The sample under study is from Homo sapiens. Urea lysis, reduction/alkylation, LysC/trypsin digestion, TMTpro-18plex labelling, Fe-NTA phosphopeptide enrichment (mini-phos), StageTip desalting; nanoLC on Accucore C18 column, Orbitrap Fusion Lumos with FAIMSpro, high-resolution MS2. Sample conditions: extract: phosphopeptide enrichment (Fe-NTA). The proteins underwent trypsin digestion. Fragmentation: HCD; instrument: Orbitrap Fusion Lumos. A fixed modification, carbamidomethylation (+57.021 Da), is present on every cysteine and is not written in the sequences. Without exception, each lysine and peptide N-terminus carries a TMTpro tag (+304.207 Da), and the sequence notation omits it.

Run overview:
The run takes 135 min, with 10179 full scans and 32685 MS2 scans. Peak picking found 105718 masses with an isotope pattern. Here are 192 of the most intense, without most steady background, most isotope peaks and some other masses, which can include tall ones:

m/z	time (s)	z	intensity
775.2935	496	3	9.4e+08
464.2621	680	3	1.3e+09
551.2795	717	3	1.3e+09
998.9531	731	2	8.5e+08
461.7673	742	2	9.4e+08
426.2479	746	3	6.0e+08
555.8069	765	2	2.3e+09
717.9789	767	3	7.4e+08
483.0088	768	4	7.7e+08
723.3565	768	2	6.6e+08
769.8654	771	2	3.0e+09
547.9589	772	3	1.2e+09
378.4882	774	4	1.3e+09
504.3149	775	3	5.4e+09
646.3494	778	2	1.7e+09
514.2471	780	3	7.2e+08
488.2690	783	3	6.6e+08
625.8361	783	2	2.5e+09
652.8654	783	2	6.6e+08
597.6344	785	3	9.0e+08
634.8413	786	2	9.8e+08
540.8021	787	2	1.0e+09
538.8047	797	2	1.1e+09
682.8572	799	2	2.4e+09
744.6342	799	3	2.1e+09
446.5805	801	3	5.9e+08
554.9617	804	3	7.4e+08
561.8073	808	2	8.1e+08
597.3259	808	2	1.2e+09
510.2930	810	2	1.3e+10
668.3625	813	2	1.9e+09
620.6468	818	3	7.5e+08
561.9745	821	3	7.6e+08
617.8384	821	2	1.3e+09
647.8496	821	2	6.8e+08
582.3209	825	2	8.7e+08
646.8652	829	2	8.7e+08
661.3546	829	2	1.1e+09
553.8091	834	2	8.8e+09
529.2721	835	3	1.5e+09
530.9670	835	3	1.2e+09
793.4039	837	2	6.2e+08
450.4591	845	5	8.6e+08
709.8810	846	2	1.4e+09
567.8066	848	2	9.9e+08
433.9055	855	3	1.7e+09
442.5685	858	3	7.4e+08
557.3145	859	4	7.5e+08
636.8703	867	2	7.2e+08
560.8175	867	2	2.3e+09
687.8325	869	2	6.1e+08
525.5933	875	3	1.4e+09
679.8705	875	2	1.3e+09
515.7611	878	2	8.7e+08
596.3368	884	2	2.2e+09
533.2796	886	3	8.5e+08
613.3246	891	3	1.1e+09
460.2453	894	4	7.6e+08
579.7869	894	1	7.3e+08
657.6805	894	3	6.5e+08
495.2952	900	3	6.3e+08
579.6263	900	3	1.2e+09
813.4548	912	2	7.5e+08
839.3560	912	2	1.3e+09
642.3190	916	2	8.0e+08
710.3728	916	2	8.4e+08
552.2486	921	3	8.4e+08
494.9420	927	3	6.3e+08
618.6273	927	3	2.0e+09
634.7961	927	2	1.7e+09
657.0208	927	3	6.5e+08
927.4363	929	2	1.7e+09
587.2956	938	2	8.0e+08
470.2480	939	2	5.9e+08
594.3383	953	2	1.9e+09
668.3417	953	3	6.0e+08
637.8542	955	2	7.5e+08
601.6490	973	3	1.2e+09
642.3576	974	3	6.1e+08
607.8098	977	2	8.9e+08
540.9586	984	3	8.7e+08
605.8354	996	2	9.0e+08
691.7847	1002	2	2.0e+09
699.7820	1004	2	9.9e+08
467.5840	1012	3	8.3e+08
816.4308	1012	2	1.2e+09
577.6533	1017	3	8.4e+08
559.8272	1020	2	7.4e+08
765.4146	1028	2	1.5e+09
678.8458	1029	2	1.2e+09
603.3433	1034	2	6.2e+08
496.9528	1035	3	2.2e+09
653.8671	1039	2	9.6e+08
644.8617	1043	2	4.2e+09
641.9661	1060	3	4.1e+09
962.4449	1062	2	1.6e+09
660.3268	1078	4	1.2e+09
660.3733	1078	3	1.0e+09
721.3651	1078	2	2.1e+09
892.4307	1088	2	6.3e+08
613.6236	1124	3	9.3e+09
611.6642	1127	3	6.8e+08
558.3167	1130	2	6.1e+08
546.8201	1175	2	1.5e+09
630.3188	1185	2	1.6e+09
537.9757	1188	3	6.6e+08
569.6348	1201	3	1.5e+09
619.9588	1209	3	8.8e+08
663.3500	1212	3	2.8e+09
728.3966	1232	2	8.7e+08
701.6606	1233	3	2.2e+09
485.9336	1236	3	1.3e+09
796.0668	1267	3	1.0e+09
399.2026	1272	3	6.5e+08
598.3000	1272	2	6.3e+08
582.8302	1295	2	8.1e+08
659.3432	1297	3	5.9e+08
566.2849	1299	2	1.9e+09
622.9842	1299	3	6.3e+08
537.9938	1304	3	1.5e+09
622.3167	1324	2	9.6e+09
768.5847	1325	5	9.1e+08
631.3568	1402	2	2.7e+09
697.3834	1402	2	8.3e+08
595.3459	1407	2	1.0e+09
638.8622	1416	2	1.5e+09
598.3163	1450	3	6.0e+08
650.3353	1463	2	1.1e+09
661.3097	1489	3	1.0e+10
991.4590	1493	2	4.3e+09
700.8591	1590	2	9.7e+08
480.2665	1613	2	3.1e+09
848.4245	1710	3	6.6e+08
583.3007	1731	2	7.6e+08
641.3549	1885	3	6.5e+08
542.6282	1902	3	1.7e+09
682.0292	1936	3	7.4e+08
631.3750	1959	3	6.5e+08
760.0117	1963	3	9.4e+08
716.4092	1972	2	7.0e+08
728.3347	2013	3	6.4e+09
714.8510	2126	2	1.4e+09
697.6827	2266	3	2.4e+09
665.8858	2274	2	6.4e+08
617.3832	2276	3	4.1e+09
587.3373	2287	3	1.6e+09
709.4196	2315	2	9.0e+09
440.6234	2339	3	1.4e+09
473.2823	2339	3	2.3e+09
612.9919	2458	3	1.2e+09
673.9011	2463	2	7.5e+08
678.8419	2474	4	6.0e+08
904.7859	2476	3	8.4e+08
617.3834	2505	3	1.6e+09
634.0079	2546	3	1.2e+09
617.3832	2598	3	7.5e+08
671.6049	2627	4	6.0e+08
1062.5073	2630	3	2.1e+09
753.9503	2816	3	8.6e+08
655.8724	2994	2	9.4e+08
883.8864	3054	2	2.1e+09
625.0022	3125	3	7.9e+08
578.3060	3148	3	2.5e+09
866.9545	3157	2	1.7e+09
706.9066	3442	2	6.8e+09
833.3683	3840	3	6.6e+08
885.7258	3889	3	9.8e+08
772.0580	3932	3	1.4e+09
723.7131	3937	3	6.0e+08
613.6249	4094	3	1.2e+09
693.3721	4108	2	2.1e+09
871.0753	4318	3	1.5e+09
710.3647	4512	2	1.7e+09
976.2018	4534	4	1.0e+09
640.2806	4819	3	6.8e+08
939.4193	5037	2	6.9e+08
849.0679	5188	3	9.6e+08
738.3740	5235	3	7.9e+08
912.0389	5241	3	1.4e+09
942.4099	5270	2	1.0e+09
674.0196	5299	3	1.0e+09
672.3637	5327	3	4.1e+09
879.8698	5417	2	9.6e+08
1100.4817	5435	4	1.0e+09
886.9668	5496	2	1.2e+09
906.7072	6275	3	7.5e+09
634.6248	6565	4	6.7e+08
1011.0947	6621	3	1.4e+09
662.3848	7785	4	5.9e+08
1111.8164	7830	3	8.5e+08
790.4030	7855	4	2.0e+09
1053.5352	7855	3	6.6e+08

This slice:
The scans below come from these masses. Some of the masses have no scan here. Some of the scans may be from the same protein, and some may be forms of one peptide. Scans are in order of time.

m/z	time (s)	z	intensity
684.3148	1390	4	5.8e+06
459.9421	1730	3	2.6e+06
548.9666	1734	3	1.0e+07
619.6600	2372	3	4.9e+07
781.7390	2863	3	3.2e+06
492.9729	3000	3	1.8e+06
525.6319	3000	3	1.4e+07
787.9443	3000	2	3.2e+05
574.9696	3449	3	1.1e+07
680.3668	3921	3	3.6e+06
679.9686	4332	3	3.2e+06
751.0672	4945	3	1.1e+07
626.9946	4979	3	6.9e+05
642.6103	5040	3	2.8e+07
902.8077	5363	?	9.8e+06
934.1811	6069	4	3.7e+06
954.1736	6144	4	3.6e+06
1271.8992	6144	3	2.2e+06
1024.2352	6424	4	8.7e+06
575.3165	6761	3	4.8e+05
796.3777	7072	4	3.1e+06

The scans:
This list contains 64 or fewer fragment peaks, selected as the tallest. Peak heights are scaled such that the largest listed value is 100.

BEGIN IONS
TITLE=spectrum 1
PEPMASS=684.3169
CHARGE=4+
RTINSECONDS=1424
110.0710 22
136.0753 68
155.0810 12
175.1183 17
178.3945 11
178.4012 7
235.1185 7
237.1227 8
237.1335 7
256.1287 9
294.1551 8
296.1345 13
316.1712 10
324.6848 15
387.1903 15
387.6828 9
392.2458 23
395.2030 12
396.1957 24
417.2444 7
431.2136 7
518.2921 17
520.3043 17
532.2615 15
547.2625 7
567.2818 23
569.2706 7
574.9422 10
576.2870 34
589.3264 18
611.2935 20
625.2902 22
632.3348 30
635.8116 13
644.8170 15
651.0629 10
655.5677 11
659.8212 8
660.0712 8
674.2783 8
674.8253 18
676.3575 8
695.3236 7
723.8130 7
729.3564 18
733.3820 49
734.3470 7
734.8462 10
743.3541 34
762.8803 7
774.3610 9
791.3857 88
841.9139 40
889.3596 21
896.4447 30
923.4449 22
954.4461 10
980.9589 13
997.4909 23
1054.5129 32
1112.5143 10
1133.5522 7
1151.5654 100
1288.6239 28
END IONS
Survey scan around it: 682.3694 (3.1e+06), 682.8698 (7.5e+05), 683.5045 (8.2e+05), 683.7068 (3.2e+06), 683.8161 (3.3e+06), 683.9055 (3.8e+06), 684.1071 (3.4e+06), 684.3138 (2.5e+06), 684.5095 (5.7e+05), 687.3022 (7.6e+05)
Best match: SQS[Phospho]SDYTGHVHPGTYTNTLER [leaning, 80%]; else SQSS[Phospho]DYTGHVHPGTYTNTLER [doubtful, 15%]
Matched peaks, assuming the first:
| m/z | ion |
|---|---|
| 110.07 | imm(H) |
| 136.08 | imm(Y) |
| 155.08 | int(PG) |
| 175.12 | y1 |
| 235.12 | int(HP) |
| 237.13 | int(HV) |
| 256.13 | int(PGT) |
| 294.16 | int(GHV) |
| 296.13 | int(TGH) |
| 392.25 | b1 |
| 395.20 | int(TGHV) |
| 417.24 | y3 |
| 431.21 | int(GHVH) |
| 518.29 | y4 |
| 520.30 | b2 |
| 567.28 | y10-H2O++ |
| 576.29 | y10++ |
| 589.33 | b3-H3PO4 |
| 625.29 | b9-H3PO4++ |
| 632.33 | y5 |
| 635.81 | y11-H2O++ |
| 644.82 | y11++ |
| 659.82 | precursor-H3PO4++++ |
| 660.07 | precursor-H3PO4++++ M+1 |
| 674.28 | b9++ |
| 674.83 | b10-H3PO4++ |
| 676.36 | b4-H3PO4 |
| 723.81 | b10++ |
| 733.38 | y6 |
| 743.35 | b11-H3PO4++ |
| 762.88 | y13++ |
| 791.39 | y14++ |
| 841.91 | y15++ |
| 889.36 | b5 |
| 896.44 | y7 |
| 923.44 | y16++ |
| 954.45 | b6-H3PO4 |
| 980.96 | y17++ |
| 997.49 | y8 |
| 1054.51 | y9 |
| 1112.51 | b8-H3PO4 |
| 1133.55 | y10-H2O |
| 1151.57 | y10 |
| 1288.62 | y11 |

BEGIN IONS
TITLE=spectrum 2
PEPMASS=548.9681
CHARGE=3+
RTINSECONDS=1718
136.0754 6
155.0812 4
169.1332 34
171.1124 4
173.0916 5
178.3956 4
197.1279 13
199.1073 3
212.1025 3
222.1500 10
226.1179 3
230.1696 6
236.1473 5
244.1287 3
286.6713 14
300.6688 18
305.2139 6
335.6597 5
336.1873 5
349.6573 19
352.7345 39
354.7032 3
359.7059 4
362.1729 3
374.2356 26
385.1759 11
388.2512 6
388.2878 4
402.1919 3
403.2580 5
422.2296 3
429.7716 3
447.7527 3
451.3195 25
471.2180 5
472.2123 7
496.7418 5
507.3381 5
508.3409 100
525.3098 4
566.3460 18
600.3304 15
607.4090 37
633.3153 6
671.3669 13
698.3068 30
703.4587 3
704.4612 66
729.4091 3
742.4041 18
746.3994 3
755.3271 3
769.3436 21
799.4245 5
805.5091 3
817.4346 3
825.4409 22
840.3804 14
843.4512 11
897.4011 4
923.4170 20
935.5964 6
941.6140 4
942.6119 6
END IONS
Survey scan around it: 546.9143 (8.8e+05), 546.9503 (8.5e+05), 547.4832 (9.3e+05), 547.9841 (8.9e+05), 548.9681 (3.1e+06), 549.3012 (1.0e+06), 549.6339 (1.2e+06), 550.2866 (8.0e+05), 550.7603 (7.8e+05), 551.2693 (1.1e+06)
Best match: S[Phospho]PEAATPVGK [confident, 99%]
Matched peaks:
| m/z | ion |
|---|---|
| 155.08 | int(AT-H2O) |
| 169.13 | int(PV-CO) |
| 171.11 | int(TP-CO) |
| 173.09 | int(AT) |
| 197.13 | int(PV) |
| 199.11 | int(TP) |
| 226.12 | int(AAT-H2O) |
| 244.13 | int(AAT) |
| 305.21 | tag ion |
| 352.73 | y4++ |
| 403.26 | y5++ |
| 429.77 | y6-H2O++ |
| 451.32 | y1 |
| 472.21 | b1 |
| 508.34 | y2 |
| 600.33 | b3-H3PO4 |
| 607.41 | y3 |
| 671.37 | b4-H3PO4 |
| 698.31 | b3 |
| 704.46 | y4 |
| 742.40 | b5-H3PO4 |
| 769.34 | b4 |
| 805.51 | y5 |
| 840.38 | b5 |
| 843.45 | b6-H3PO4 |
| 923.42 | b6-H2O |

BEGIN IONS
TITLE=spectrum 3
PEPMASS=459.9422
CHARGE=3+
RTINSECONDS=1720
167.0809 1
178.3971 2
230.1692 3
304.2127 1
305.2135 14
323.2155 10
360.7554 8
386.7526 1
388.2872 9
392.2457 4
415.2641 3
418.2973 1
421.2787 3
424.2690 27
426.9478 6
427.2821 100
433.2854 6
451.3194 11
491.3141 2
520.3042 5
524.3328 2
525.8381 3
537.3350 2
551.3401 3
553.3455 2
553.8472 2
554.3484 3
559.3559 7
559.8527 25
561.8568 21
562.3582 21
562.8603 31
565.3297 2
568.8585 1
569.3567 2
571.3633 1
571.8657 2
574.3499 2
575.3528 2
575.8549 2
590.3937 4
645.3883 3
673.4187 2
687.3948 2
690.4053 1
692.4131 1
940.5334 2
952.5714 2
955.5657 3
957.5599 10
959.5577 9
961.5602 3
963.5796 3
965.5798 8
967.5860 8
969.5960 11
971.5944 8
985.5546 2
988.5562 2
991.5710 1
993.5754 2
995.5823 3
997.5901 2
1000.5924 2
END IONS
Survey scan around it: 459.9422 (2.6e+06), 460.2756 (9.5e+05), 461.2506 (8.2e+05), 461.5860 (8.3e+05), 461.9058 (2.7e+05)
Best match: no peptide assigned

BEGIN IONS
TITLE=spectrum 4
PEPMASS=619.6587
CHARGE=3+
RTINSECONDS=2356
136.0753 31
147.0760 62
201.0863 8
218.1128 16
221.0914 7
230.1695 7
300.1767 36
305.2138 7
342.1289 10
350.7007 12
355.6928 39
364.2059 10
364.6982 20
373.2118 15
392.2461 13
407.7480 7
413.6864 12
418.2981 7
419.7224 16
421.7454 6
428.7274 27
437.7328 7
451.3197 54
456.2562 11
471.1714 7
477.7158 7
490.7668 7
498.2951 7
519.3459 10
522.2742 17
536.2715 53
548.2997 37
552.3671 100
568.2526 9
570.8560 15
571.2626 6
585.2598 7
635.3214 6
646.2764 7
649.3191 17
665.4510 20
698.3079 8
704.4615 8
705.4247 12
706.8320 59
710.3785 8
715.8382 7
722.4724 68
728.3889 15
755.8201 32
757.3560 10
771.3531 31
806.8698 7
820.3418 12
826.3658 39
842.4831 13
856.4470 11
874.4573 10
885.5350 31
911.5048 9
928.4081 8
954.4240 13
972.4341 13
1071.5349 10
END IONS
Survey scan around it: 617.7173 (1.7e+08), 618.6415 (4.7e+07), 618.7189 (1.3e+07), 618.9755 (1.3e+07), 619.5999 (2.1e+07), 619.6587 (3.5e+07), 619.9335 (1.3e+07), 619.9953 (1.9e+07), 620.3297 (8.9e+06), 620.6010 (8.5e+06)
Best match: SSS[Phospho]PTQYGLTK [leaning, 70%]; else SS[Phospho]SPTQYGLTK [doubtful, 30%]
Matched peaks, assuming the first:
| m/z | ion |
|---|---|
| 136.08 | imm(Y) |
| 305.21 | tag ion |
| 392.25 | b1 |
| 451.32 | y1 |
| 498.30 | y6-H2O++ |
| 548.30 | b3-H3PO4 |
| 552.37 | y2 |
| 646.28 | b3 |
| 665.45 | y3 |
| 704.46 | y4-H2O |
| 722.47 | y4 |
| 826.37 | b5-H2O |
| 874.46 | b6-H3PO4 |
| 885.54 | y5 |
| 954.42 | b6-H2O |
| 972.43 | b6 |

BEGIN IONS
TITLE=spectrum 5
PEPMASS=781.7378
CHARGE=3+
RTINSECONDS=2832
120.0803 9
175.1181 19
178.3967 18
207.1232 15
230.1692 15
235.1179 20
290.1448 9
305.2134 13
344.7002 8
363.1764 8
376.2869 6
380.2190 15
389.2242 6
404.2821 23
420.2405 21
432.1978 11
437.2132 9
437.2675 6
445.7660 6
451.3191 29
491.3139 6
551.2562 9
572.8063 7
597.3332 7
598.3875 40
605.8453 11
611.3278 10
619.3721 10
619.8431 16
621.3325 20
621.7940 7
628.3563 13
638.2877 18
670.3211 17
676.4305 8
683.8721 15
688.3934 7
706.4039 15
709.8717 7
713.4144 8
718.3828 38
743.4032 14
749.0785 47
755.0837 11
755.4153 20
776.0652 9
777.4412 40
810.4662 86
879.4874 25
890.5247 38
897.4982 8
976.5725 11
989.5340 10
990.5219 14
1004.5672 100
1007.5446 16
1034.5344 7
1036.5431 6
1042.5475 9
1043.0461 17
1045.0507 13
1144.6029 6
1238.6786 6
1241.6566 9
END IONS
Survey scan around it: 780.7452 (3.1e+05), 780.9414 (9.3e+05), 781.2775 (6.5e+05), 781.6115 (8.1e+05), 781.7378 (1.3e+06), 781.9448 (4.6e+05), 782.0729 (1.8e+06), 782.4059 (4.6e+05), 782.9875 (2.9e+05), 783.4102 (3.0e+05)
Best match: VSQSALNPHQS[Phospho]PDFK [confident, 99%]
Matched peaks:
| m/z | ion |
|---|---|
| 120.08 | imm(F) |
| 207.12 | int(PH-CO) |
| 235.12 | int(PH) |
| 305.21 | tag ion |
| 363.18 | int(PHQ) |
| 376.29 | a1 |
| 404.28 | b1 |
| 451.32 | y1 |
| 491.31 | b2 |
| 572.81 | y7-H3PO4++ |
| 598.39 | y2 |
| 611.33 | b9-NH3++ |
| 619.37 | b3 |
| 619.84 | b9++ |
| 621.33 | y8-H3PO4++ |
| 621.79 | y7++ |
| 670.32 | y8++ |
| 683.87 | b10++ |
| 688.39 | b4-H2O |
| 706.40 | b4 |
| 713.41 | y3 |
| 718.38 | b11-H3PO4++ |
| 749.08 | precursor-H3PO4+++ |
| 776.07 | precursor-NH3+++ |
| 777.44 | b5 |
| 810.47 | y4 |
| 879.49 | y5-H3PO4 |
| 890.52 | b6 |
| 976.57 | a7 |
| 1004.57 | b7 |
| 1007.54 | y6-H3PO4 |
| 1144.60 | y7-H3PO4 |
| 1238.68 | b9 |
| 1241.66 | y8-H3PO4 |

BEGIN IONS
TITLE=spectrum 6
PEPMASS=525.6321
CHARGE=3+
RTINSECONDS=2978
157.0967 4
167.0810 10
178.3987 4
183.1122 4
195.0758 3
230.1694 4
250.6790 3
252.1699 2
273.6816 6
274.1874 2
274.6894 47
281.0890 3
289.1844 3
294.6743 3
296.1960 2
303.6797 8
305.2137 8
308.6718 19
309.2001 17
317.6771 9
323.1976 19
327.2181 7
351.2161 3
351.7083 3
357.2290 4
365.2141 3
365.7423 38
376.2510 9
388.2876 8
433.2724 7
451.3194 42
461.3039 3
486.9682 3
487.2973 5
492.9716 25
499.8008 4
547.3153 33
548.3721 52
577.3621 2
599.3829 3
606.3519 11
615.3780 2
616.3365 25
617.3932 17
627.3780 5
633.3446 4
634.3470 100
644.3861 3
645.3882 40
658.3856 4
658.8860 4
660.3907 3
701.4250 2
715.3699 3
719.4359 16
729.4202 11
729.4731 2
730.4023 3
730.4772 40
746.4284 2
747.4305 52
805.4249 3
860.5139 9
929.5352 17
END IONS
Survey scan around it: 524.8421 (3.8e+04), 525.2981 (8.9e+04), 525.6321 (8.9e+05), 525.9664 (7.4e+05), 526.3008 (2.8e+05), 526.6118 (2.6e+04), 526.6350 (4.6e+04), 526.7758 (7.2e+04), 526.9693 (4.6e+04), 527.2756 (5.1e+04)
Best match: AGNSLLS[Phospho]PK [confident, 99%]
Matched peaks:
| m/z | ion |
|---|---|
| 274.69 | y2++ |
| 281.09 | int(LS[Phospho]) |
| 305.21 | tag ion |
| 309.20 | y3-H3PO4++ |
| 365.74 | y4-H3PO4++ |
| 376.25 | b1 |
| 433.27 | b2 |
| 451.32 | y1 |
| 492.97 | precursor-H3PO4+++ |
| 547.32 | b3 |
| 548.37 | y2 |
| 606.35 | a4 |
| 616.34 | b4-H2O |
| 617.39 | y3-H3PO4 |
| 634.35 | b4 |
| 715.37 | y3 |
| 719.44 | a5 |
| 729.42 | b5-H2O |
| 730.40 | b5-NH3 |
| 730.48 | y4-H3PO4 |
| 747.43 | b5 |
| 860.51 | b6 |
| 929.54 | b7-H3PO4 |

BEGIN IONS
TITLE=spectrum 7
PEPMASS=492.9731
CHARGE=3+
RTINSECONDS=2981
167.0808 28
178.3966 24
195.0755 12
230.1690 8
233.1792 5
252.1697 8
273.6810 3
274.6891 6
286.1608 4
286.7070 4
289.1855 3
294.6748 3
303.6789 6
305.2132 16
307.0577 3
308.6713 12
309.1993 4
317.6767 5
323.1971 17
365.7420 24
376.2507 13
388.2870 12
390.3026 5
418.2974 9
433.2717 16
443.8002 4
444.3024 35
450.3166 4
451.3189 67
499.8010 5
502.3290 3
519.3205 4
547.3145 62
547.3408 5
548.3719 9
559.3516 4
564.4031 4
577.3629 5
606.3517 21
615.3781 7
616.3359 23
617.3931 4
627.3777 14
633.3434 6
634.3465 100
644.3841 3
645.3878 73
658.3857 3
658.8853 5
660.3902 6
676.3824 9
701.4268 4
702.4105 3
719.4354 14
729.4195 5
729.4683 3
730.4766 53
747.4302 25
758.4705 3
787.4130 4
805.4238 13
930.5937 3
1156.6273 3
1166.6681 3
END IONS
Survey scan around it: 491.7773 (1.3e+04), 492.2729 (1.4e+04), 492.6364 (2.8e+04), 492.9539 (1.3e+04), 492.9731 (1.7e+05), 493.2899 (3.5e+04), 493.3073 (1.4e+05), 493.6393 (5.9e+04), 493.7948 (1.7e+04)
Against scan 6, this peptide measures about 97.98 Da lighter. Recurring here: that scan's b1, b2, b3, b4, b5, y1, y2 and y2++. Moved by the same mass: scan 6's y3 to 617.39.
Best match: AGNSLLS[Dehydrated]PK [fairly confident, 90%]
Matched peaks:
| m/z | ion |
|---|---|
| 167.08 | int(S[Dehydrated]P) |
| 274.69 | y2++ |
| 305.21 | tag ion |
| 309.20 | y3++ |
| 365.74 | y4++ |
| 376.25 | b1 |
| 433.27 | b2 |
| 451.32 | y1 |
| 519.32 | a3 |
| 547.31 | b3 |
| 548.37 | y2 |
| 606.35 | a4 |
| 616.34 | b4-H2O |
| 617.39 | y3 |
| 634.35 | b4 |
| 719.44 | a5 |
| 729.42 | b5-H2O |
| 730.48 | y4 |
| 747.43 | b5 |
| 930.59 | y6 |

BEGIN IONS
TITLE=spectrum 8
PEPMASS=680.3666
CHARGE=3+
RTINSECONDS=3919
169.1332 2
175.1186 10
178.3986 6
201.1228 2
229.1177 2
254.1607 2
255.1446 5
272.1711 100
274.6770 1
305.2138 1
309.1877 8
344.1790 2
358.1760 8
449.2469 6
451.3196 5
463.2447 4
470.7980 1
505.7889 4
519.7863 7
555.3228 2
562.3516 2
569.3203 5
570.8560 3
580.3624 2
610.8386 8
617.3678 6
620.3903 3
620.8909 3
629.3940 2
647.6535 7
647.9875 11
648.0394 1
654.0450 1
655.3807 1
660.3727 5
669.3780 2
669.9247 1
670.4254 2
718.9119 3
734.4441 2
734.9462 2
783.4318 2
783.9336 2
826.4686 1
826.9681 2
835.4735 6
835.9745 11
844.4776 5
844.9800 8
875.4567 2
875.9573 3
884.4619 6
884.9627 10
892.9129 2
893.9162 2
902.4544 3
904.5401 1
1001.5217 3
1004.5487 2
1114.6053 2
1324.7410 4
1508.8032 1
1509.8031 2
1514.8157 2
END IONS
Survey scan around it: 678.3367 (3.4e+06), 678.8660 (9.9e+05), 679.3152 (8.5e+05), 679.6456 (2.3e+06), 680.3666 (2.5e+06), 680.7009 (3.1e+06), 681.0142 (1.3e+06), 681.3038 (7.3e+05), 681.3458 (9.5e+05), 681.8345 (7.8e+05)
Best match: SRS[Phospho]PLLVTVVESDPR [fairly confident, 95%]; else S[Phospho]RSPLLVTVVESDPR [doubtful, 5%]
Matched peaks, assuming the first:
| m/z | ion |
|---|---|
| 175.12 | y1 |
| 201.12 | int(VT) |
| 229.12 | int(VE) |
| 254.16 | y2-H2O |
| 255.14 | y2-NH3 |
| 272.17 | y2 |
| 274.68 | b2++ |
| 305.21 | tag ion |
| 309.19 | b3-H3PO4++ |
| 358.18 | b3++ |
| 463.24 | b5++ |
| 470.80 | b6-H3PO4++ |
| 519.79 | b6++ |
| 569.32 | b7++ |
| 570.86 | b8-H3PO4++ |
| 610.84 | b8-H2O++ |
| 617.37 | b3-H3PO4 |
| 620.39 | b9-H3PO4++ |
| 620.89 | b9-H3PO4++ M+1 |
| 660.37 | b9-H2O++ |
| 669.38 | b9++ |
| 669.92 | b10-H3PO4++ |
| 670.43 | b10-H3PO4++ M+1 |
| 718.91 | b10++ |
| 734.44 | b11-H3PO4++ |
| 734.95 | b11-H3PO4++ M+1 |
| 783.43 | b11++ |
| 783.93 | b11++ M+1 |
| 835.47 | b13-H3PO4++ |
| 835.97 | b13-H3PO4++ M+1 |
| 875.46 | b13-H2O++ |
| 875.96 | b13-NH3++ |
| 884.46 | b13++ |
| 884.96 | b13++ M+1 |
| 902.45 | y8 |
| 1001.52 | y9 |
| 1114.61 | y10 |
| 1324.74 | y12 |

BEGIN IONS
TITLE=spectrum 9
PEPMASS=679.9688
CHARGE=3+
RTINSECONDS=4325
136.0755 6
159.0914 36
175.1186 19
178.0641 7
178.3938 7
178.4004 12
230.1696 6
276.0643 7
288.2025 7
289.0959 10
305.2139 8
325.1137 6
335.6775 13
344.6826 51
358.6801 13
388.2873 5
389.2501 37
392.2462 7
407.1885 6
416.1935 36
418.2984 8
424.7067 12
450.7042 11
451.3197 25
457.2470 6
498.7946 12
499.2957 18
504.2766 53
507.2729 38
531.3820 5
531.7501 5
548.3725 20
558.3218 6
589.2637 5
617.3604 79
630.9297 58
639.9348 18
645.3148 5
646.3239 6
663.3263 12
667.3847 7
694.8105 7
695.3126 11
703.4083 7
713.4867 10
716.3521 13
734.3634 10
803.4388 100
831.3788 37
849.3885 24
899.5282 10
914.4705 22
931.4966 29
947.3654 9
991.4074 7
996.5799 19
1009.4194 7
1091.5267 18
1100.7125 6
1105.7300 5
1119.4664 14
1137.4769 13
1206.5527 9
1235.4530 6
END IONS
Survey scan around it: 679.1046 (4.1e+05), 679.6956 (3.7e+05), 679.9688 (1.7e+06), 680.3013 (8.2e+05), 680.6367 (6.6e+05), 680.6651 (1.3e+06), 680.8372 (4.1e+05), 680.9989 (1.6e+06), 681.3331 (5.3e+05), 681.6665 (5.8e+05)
Best match: SDS[Phospho]SADCQWLDTLR [tentative, 60%]; else SDSS[Phospho]ADCQWLDTLR [tentative, 40%]
Matched peaks, assuming the first:
| m/z | ion |
|---|---|
| 159.09 | imm(W) |
| 175.12 | y1 |
| 276.06 | int(DC) |
| 288.20 | y2 |
| 289.10 | int(CQ) |
| 305.21 | tag ion |
| 389.25 | y3 |
| 392.25 | b1 |
| 457.25 | y7-H2O++ |
| 504.28 | y4 |
| 507.27 | b2 |
| 617.36 | y5 |
| 663.33 | b4-H3PO4 |
| 734.36 | b5-H3PO4 |
| 803.44 | y6 |
| 849.39 | b6-H3PO4 |
| 914.47 | y7-NH3 |
| 931.50 | y7 |
| 947.37 | b6 |
| 1009.42 | b7-H3PO4 |
| 1091.53 | y8 |
| 1137.48 | b8-H3PO4 |
| 1206.55 | y9 |
| 1235.45 | b8 |

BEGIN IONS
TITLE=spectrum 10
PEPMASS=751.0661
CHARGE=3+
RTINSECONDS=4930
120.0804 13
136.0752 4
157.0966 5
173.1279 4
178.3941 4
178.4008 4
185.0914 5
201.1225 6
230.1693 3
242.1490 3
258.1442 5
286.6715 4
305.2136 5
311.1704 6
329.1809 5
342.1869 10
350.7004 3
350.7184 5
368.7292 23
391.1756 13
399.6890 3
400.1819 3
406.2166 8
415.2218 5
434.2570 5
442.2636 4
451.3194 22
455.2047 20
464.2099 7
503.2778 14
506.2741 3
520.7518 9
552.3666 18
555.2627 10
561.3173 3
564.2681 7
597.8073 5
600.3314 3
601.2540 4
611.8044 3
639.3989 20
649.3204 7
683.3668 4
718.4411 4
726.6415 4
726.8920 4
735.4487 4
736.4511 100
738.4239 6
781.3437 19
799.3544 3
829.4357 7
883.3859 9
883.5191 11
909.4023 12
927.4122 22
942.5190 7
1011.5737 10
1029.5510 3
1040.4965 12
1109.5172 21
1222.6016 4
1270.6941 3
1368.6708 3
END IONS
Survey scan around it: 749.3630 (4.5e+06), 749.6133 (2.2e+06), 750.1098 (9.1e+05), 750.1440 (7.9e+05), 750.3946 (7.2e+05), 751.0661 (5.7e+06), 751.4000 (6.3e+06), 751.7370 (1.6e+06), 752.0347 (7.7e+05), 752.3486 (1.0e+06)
Best match: ES[Phospho]PTQISIGAFPSTK [confident, 99%]
Matched peaks:
| m/z | ion |
|---|---|
| 120.08 | imm(F) |
| 157.10 | int(PS-CO) |
| 173.13 | int(IS-CO) |
| 185.09 | int(PS) |
| 201.12 | int(IS) |
| 242.15 | int(QI) |
| 258.14 | int(SIG) |
| 305.21 | tag ion |
| 311.17 | int(QIS-H2O) |
| 329.18 | int(QIS) |
| 368.73 | y4++ |
| 434.26 | b1 |
| 442.26 | y5++ |
| 451.32 | y1 |
| 503.28 | b2-H3PO4 |
| 552.37 | y2 |
| 600.33 | b3-H3PO4 |
| 601.25 | b2 |
| 639.40 | y3 |
| 718.44 | y4-H2O |
| 736.45 | y4 |
| 781.34 | b4-H2O |
| 799.35 | b4 |
| 829.44 | b5-H3PO4 |
| 883.52 | y5 |
| 909.40 | b5-H2O |
| 927.41 | b5 |
| 942.52 | b6-H3PO4 |
| 1011.57 | y7 |
| 1029.55 | b7-H3PO4 |
| 1040.50 | b6 |
| 1109.52 | b7-H2O |
| 1222.60 | b8-H2O |
| 1270.69 | b10-H3PO4 |
| 1368.67 | b10 |

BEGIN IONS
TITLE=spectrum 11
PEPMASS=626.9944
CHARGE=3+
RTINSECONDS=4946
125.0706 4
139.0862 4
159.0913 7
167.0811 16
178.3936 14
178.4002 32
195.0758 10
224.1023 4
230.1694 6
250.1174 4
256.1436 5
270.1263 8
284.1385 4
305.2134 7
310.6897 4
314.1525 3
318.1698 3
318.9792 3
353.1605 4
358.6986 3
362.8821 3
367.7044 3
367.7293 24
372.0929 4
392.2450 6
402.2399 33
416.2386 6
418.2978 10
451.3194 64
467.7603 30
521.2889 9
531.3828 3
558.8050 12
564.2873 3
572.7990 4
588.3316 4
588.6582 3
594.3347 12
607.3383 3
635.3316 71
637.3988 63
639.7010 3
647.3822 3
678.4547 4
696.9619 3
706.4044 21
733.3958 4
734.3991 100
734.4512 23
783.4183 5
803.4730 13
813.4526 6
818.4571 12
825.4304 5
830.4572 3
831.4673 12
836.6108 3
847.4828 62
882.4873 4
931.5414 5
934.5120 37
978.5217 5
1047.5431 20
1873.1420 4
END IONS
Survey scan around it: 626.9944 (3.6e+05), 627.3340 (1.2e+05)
Best match: SENVLMS[Phospho]PWK [confident, 99%]
Matched peaks:
| m/z | ion |
|---|---|
| 159.09 | imm(W) |
| 256.14 | int(PW-CO) |
| 284.14 | int(PW) |
| 305.21 | tag ion |
| 310.69 | y2-NH3++ |
| 367.73 | y3++ |
| 392.25 | b1 |
| 402.24 | y4-H3PO4++ |
| 451.32 | y1 |
| 467.76 | y5-H3PO4++ |
| 521.29 | b2 |
| 564.29 | y6-H2O++ |
| 594.33 | precursor-H3PO4+++ |
| 607.34 | a3 |
| 635.33 | b3 |
| 637.40 | y2 |
| 706.40 | a4 |
| 734.40 | b4 |
| 734.45 | y3 |
| 803.47 | y4-H3PO4 |
| 830.46 | b5-NH3 |
| 847.48 | b5 |
| 934.51 | y5-H3PO4 |
| 978.52 | b6 |
| 1047.54 | b7-H3PO4 |

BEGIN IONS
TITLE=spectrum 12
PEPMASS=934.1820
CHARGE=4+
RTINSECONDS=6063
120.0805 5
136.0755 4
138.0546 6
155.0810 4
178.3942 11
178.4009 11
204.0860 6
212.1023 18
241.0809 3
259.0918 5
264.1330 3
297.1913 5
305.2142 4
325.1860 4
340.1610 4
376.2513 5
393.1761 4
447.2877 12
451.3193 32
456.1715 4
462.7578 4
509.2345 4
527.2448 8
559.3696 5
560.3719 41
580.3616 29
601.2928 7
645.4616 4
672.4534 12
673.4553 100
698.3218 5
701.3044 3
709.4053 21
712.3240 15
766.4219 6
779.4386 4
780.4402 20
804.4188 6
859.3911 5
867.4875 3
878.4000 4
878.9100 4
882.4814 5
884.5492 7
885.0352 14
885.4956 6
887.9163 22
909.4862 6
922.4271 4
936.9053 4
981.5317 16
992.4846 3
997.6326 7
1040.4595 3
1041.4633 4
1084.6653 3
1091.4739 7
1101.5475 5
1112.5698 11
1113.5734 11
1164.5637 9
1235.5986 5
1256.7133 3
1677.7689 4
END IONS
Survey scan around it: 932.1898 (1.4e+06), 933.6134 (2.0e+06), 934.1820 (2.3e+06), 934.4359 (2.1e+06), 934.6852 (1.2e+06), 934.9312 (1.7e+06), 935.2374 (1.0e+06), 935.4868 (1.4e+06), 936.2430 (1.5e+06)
Best match: AALIPGGLSDGQFYS[Phospho]PPESEAGS[Phospho]EEAEEK [fairly confident, 95%]
Matched peaks:
| m/z | ion |
|---|---|
| 120.08 | imm(F) |
| 136.08 | imm(Y) |
| 155.08 | int(PG) |
| 212.10 | int(PGG) |
| 241.08 | int(EE-H2O) |
| 259.09 | int(EE) |
| 305.21 | tag ion |
| 325.19 | int(IPGG) |
| 376.25 | b1 |
| 447.29 | b2 |
| 451.32 | y1 |
| 527.24 | int(PGGLSD) |
| 560.37 | b3 |
| 580.36 | y2 |
| 645.46 | a4 |
| 673.46 | b4 |
| 709.41 | y3 |
| 780.44 | y4 |
| 884.55 | b7 |
| 887.92 | y14-H3PO4++ |
| 909.49 | y5 |
| 936.91 | y14++ |
| 997.63 | b8 |
| 1084.67 | b9 |
| 1164.56 | y8-H3PO4 |
| 1235.60 | y9-H3PO4 |
| 1256.71 | b11 |
| 1677.77 | y13-H3PO4 |

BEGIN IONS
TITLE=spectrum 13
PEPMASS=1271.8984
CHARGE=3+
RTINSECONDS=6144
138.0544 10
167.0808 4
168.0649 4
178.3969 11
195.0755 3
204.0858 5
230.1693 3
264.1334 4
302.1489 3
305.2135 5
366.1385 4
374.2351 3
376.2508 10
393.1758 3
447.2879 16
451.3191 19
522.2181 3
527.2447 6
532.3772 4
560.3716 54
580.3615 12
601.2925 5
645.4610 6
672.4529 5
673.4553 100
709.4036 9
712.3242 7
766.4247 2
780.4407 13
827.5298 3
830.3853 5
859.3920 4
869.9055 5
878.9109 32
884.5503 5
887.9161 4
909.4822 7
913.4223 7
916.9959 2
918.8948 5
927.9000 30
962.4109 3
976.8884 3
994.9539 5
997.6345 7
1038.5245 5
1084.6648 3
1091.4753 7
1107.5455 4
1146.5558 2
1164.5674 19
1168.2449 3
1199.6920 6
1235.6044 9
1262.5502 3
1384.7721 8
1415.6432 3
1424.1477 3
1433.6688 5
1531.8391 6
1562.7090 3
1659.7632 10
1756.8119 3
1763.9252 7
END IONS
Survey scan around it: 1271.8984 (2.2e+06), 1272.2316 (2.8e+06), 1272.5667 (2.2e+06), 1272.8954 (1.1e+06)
Against scan 12, this peptide measures about 79.97 Da heavier. Shared peaks include scan 12's b7, b8, b9, y1, y2, y3, y4 and y5. Shifted by that mass, divided by the ion's charge: scan 12's y14++ to 976.89.
Best match: AALIPGGLSDGQFYS[Phospho]PPES[Phospho]EAGS[Phospho]EEAEEK [confident, 99%]
Matched peaks:
| m/z | ion |
|---|---|
| 305.21 | tag ion |
| 376.25 | b1 |
| 447.29 | b2 |
| 451.32 | y1 |
| 527.24 | int(PGGLSD) |
| 532.38 | a3 |
| 560.37 | b3 |
| 580.36 | y2 |
| 645.46 | a4 |
| 673.46 | b4 |
| 709.40 | y3 |
| 780.44 | y4 |
| 827.53 | b6 |
| 884.55 | b7 |
| 909.48 | y5 |
| 927.90 | y14-H3PO4++ |
| 976.89 | y14++ |
| 997.63 | b8 |
| 1038.52 | y6 |
| 1084.66 | b9 |
| 1107.55 | y7-H3PO4 |
| 1164.57 | y8-H3PO4 |
| 1199.69 | b10 |
| 1235.60 | y9-H3PO4 |
| 1262.55 | y8 |
| 1384.77 | b12 |
| 1531.84 | b13 |
| 1763.93 | b15-H3PO4 |

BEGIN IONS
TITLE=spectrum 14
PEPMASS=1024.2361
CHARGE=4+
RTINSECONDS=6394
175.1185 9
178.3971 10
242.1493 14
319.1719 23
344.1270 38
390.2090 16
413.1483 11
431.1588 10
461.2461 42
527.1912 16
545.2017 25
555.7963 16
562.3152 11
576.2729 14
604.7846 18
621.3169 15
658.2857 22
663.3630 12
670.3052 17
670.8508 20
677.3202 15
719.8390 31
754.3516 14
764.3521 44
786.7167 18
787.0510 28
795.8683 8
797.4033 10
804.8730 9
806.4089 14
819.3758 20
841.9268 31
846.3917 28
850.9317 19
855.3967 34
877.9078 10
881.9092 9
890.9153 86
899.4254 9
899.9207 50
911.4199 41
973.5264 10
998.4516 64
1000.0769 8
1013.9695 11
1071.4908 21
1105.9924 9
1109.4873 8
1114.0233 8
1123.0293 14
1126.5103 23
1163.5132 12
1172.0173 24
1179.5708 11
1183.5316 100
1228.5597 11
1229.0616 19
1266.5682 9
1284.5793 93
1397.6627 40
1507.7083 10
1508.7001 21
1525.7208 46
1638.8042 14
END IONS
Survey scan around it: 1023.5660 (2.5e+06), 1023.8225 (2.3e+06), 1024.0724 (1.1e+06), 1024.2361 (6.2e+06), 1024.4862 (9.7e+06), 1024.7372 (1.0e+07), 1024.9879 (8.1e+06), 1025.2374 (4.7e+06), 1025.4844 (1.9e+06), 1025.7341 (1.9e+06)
Best match: S[Phospho]TSTPNVHMVSTTAPMDSNLIQLTGQSFSTDAAGSR [doubtful, 35%]; else STS[Phospho]TPNVHMVSTTAPMDSNLIQLTGQSFSTDAAGSR [doubtful, 30%]; else STST[Phospho]PNVHMVSTTAPMDSNLIQLTGQSFSTDAAGSR [doubtful, 20%]; else ST[Phospho]STPNVHMVSTTAPMDSNLIQLTGQSFSTDAAGSR [doubtful, 10%]
Matched peaks, assuming the first:
| m/z | ion |
|---|---|
| 175.12 | y1 |
| 242.15 | int(IQ) |
| 319.17 | y3 |
| 344.13 | int(PMD) |
| 390.21 | y4 |
| 431.16 | int(PMDS) |
| 461.25 | y5 |
| 545.20 | int(PMDSN) |
| 555.80 | b8-H3PO4++ |
| 562.32 | b3-H3PO4 |
| 576.27 | y6 |
| 604.78 | b8++ |
| 621.32 | b9-H3PO4++ |
| 658.29 | int(PMDSNL) |
| 663.36 | b4-H3PO4 |
| 670.31 | b9++ |
| 670.85 | b10-H3PO4++ |
| 677.32 | y7 |
| 719.84 | b10++ |
| 754.35 | b11-H2O++ |
| 764.35 | y8 |
| 804.87 | b12-H2O++ |
| 850.93 | b14-H3PO4++ |
| 855.40 | b13-H2O++ |
| 890.92 | b14-H2O++ |
| 899.92 | b14++ |
| 911.42 | y9 |
| 973.53 | b7-H3PO4 |
| 998.45 | y10 |
| 1013.97 | b16++ |
| 1105.99 | b18-H2O++ |
| 1109.49 | y11-NH3 |
| 1123.03 | b19-H3PO4++ |
| 1126.51 | y11 |
| 1163.51 | b19-NH3++ |
| 1172.02 | b19++ |
| 1179.57 | b20-H3PO4++ |
| 1183.53 | y12 |
| 1228.56 | b20++ |
| 1229.06 | b20++ M+1 |
| 1266.57 | y13-H2O |
| 1284.58 | y13 |
| 1397.66 | y14 |
| 1638.80 | y16 |

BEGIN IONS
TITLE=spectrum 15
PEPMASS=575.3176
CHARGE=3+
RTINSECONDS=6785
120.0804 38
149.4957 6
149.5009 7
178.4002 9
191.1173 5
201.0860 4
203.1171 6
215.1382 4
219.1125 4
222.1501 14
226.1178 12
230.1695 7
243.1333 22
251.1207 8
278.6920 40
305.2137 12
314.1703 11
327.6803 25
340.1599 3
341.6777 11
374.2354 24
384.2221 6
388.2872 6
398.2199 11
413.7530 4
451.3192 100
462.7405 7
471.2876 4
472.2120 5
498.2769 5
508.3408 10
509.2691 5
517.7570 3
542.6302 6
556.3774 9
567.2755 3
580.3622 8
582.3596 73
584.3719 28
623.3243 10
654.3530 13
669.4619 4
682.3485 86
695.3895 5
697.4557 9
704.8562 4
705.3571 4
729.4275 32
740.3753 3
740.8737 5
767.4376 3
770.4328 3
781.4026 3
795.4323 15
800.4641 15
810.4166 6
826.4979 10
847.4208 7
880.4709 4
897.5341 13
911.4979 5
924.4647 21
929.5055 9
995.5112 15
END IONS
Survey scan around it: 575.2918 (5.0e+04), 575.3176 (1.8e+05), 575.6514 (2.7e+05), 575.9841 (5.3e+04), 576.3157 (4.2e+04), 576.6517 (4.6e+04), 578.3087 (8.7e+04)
Best match: S[Phospho]PIIEAFMK [confident, 99%]
Matched peaks:
| m/z | ion |
|---|---|
| 120.08 | imm(F) |
| 191.12 | int(AF-CO) |
| 201.09 | int(EA) |
| 215.14 | int(IE-CO) |
| 219.11 | int(AF) |
| 243.13 | int(IE) |
| 305.21 | tag ion |
| 314.17 | int(IEA) |
| 451.32 | y1 |
| 471.29 | b2-H3PO4 |
| 472.21 | b1 |
| 582.36 | y2 |
| 584.37 | b3-H3PO4 |
| 654.35 | a3 |
| 682.35 | b3 |
| 697.46 | b4-H3PO4 |
| 729.43 | y3 |
| 767.44 | a4 |
| 795.43 | b4 |
| 800.46 | y4 |
| 826.50 | b5-H3PO4 |
| 897.53 | b6-H3PO4 |
| 911.50 | y5-H2O |
| 929.51 | y5 |
| 995.51 | b6 |

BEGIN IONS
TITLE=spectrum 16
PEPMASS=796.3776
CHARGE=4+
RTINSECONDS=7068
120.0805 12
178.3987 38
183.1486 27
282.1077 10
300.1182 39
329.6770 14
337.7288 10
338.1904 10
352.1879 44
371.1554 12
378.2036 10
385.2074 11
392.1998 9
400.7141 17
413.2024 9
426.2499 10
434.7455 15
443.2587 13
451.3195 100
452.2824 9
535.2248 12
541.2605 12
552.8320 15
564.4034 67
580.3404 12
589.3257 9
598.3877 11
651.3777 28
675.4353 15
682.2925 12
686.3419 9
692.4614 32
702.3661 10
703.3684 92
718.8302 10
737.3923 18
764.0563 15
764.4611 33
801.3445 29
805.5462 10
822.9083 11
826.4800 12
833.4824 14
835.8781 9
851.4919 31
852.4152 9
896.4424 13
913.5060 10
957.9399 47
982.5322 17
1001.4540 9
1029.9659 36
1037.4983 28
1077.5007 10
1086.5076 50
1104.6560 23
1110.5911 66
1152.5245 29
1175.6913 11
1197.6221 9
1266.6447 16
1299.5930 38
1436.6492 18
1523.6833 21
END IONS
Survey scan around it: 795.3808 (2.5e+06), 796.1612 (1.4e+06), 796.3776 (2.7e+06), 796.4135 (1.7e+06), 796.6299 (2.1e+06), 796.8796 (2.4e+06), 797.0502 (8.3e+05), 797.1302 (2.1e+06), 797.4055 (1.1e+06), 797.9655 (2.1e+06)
Best match: S[Phospho]QSNPILGSPFFSHFDGQDSYAAAVR [tentative, 50%]; else SQS[Phospho]NPILGSPFFSHFDGQDSYAAAVR [tentative, 50%]
Matched peaks, assuming the first:
| m/z | ion |
|---|---|
| 120.08 | imm(F) |
| 589.33 | b3-H3PO4 |
| 703.37 | b4-H3PO4 |
| 718.83 | y13++ |
| 737.39 | y7 |
| 801.34 | b4 |
| 835.88 | y15++ |
| 852.42 | y8 |
| 913.51 | b6-H3PO4 |
| 957.94 | y17++ |
| 1001.45 | y18++ |
| 1029.97 | y19++ |
| 1037.50 | y10 |
| 1077.50 | y20-H2O++ |
| 1086.51 | y20++ |
| 1152.52 | y11 |
| 1299.59 | y12 |
| 1436.65 | y13 |
| 1523.68 | y14 |

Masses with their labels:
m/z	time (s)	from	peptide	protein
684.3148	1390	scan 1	SQS[Phospho]SDYTGHVHPGTYTNTLER (site uncertain)	SLF2
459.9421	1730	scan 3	unassigned	-
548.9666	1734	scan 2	S[Phospho]PEAATPVGK	TASOR2
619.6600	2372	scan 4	SSS[Phospho]PTQYGLTK (site uncertain)	MAP3K20
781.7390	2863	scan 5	VSQSALNPHQS[Phospho]PDFK	MAP3K20
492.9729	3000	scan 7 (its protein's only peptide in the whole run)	AGNSLLS[Dehydrated]PK	VAV3 (rests on one peptide)
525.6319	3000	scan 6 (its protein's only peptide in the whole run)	AGNSLLS[Phospho]PK	VAV3 (rests on one peptide)
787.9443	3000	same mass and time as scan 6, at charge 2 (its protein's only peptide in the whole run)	AGNSLLS[Phospho]PK	VAV3 (rests on one peptide)
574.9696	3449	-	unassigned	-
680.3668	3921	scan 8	SRS[Phospho]PLLVTVVESDPR (site uncertain)	TASOR2
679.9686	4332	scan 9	SDS[Phospho]SADCQWLDTLR (site uncertain)	MAP3K20
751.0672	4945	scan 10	ES[Phospho]PTQISIGAFPSTK	TASOR2
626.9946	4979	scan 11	SENVLMS[Phospho]PWK	TASOR2
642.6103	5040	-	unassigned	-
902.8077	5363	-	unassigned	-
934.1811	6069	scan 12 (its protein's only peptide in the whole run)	AALIPGGLSDGQFYS[Phospho]PPESEAGS[Phospho]EEAEEK	STARD3NL (rests on one peptide)
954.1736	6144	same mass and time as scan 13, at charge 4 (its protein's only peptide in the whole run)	AALIPGGLSDGQFYS[Phospho]PPES[Phospho]EAGS[Phospho]EEAEEK	STARD3NL (rests on one peptide)
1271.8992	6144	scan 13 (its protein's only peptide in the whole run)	AALIPGGLSDGQFYS[Phospho]PPES[Phospho]EAGS[Phospho]EEAEEK	STARD3NL (rests on one peptide)
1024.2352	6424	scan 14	S[Phospho]TSTPNVHMVSTTAPMDSNLIQLTGQSFSTDAAGSR (site uncertain)	ARAF
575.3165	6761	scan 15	S[Phospho]PIIEAFMK	SLF2
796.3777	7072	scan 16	S[Phospho]QSNPILGSPFFSHFDGQDSYAAAVR (site uncertain)	MAP3K20

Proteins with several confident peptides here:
- Scans 1 and 15: 2 peptides of SMC5-SMC6 complex localization factor protein 2 (SLF2, Q8IX21). These scans cover residues 109-117 and 651-671 of its 1173 residues.
- Scans 2, 8, 10 and 11: 4 peptides of Protein TASOR 2 (TASOR2, Q5VWN6). These scans cover residues 13-22, 685-694, 2008-2022 and 2035-2049 of its 2430 residues.
- Scans 4, 5, 9 and 16: 4 peptides of Mitogen-activated protein kinase kinase kinase 20 (MAP3K20, Q9NYL2). These scans cover residues 565-578, 591-616, 635-645 and 717-731 of its 800 residues.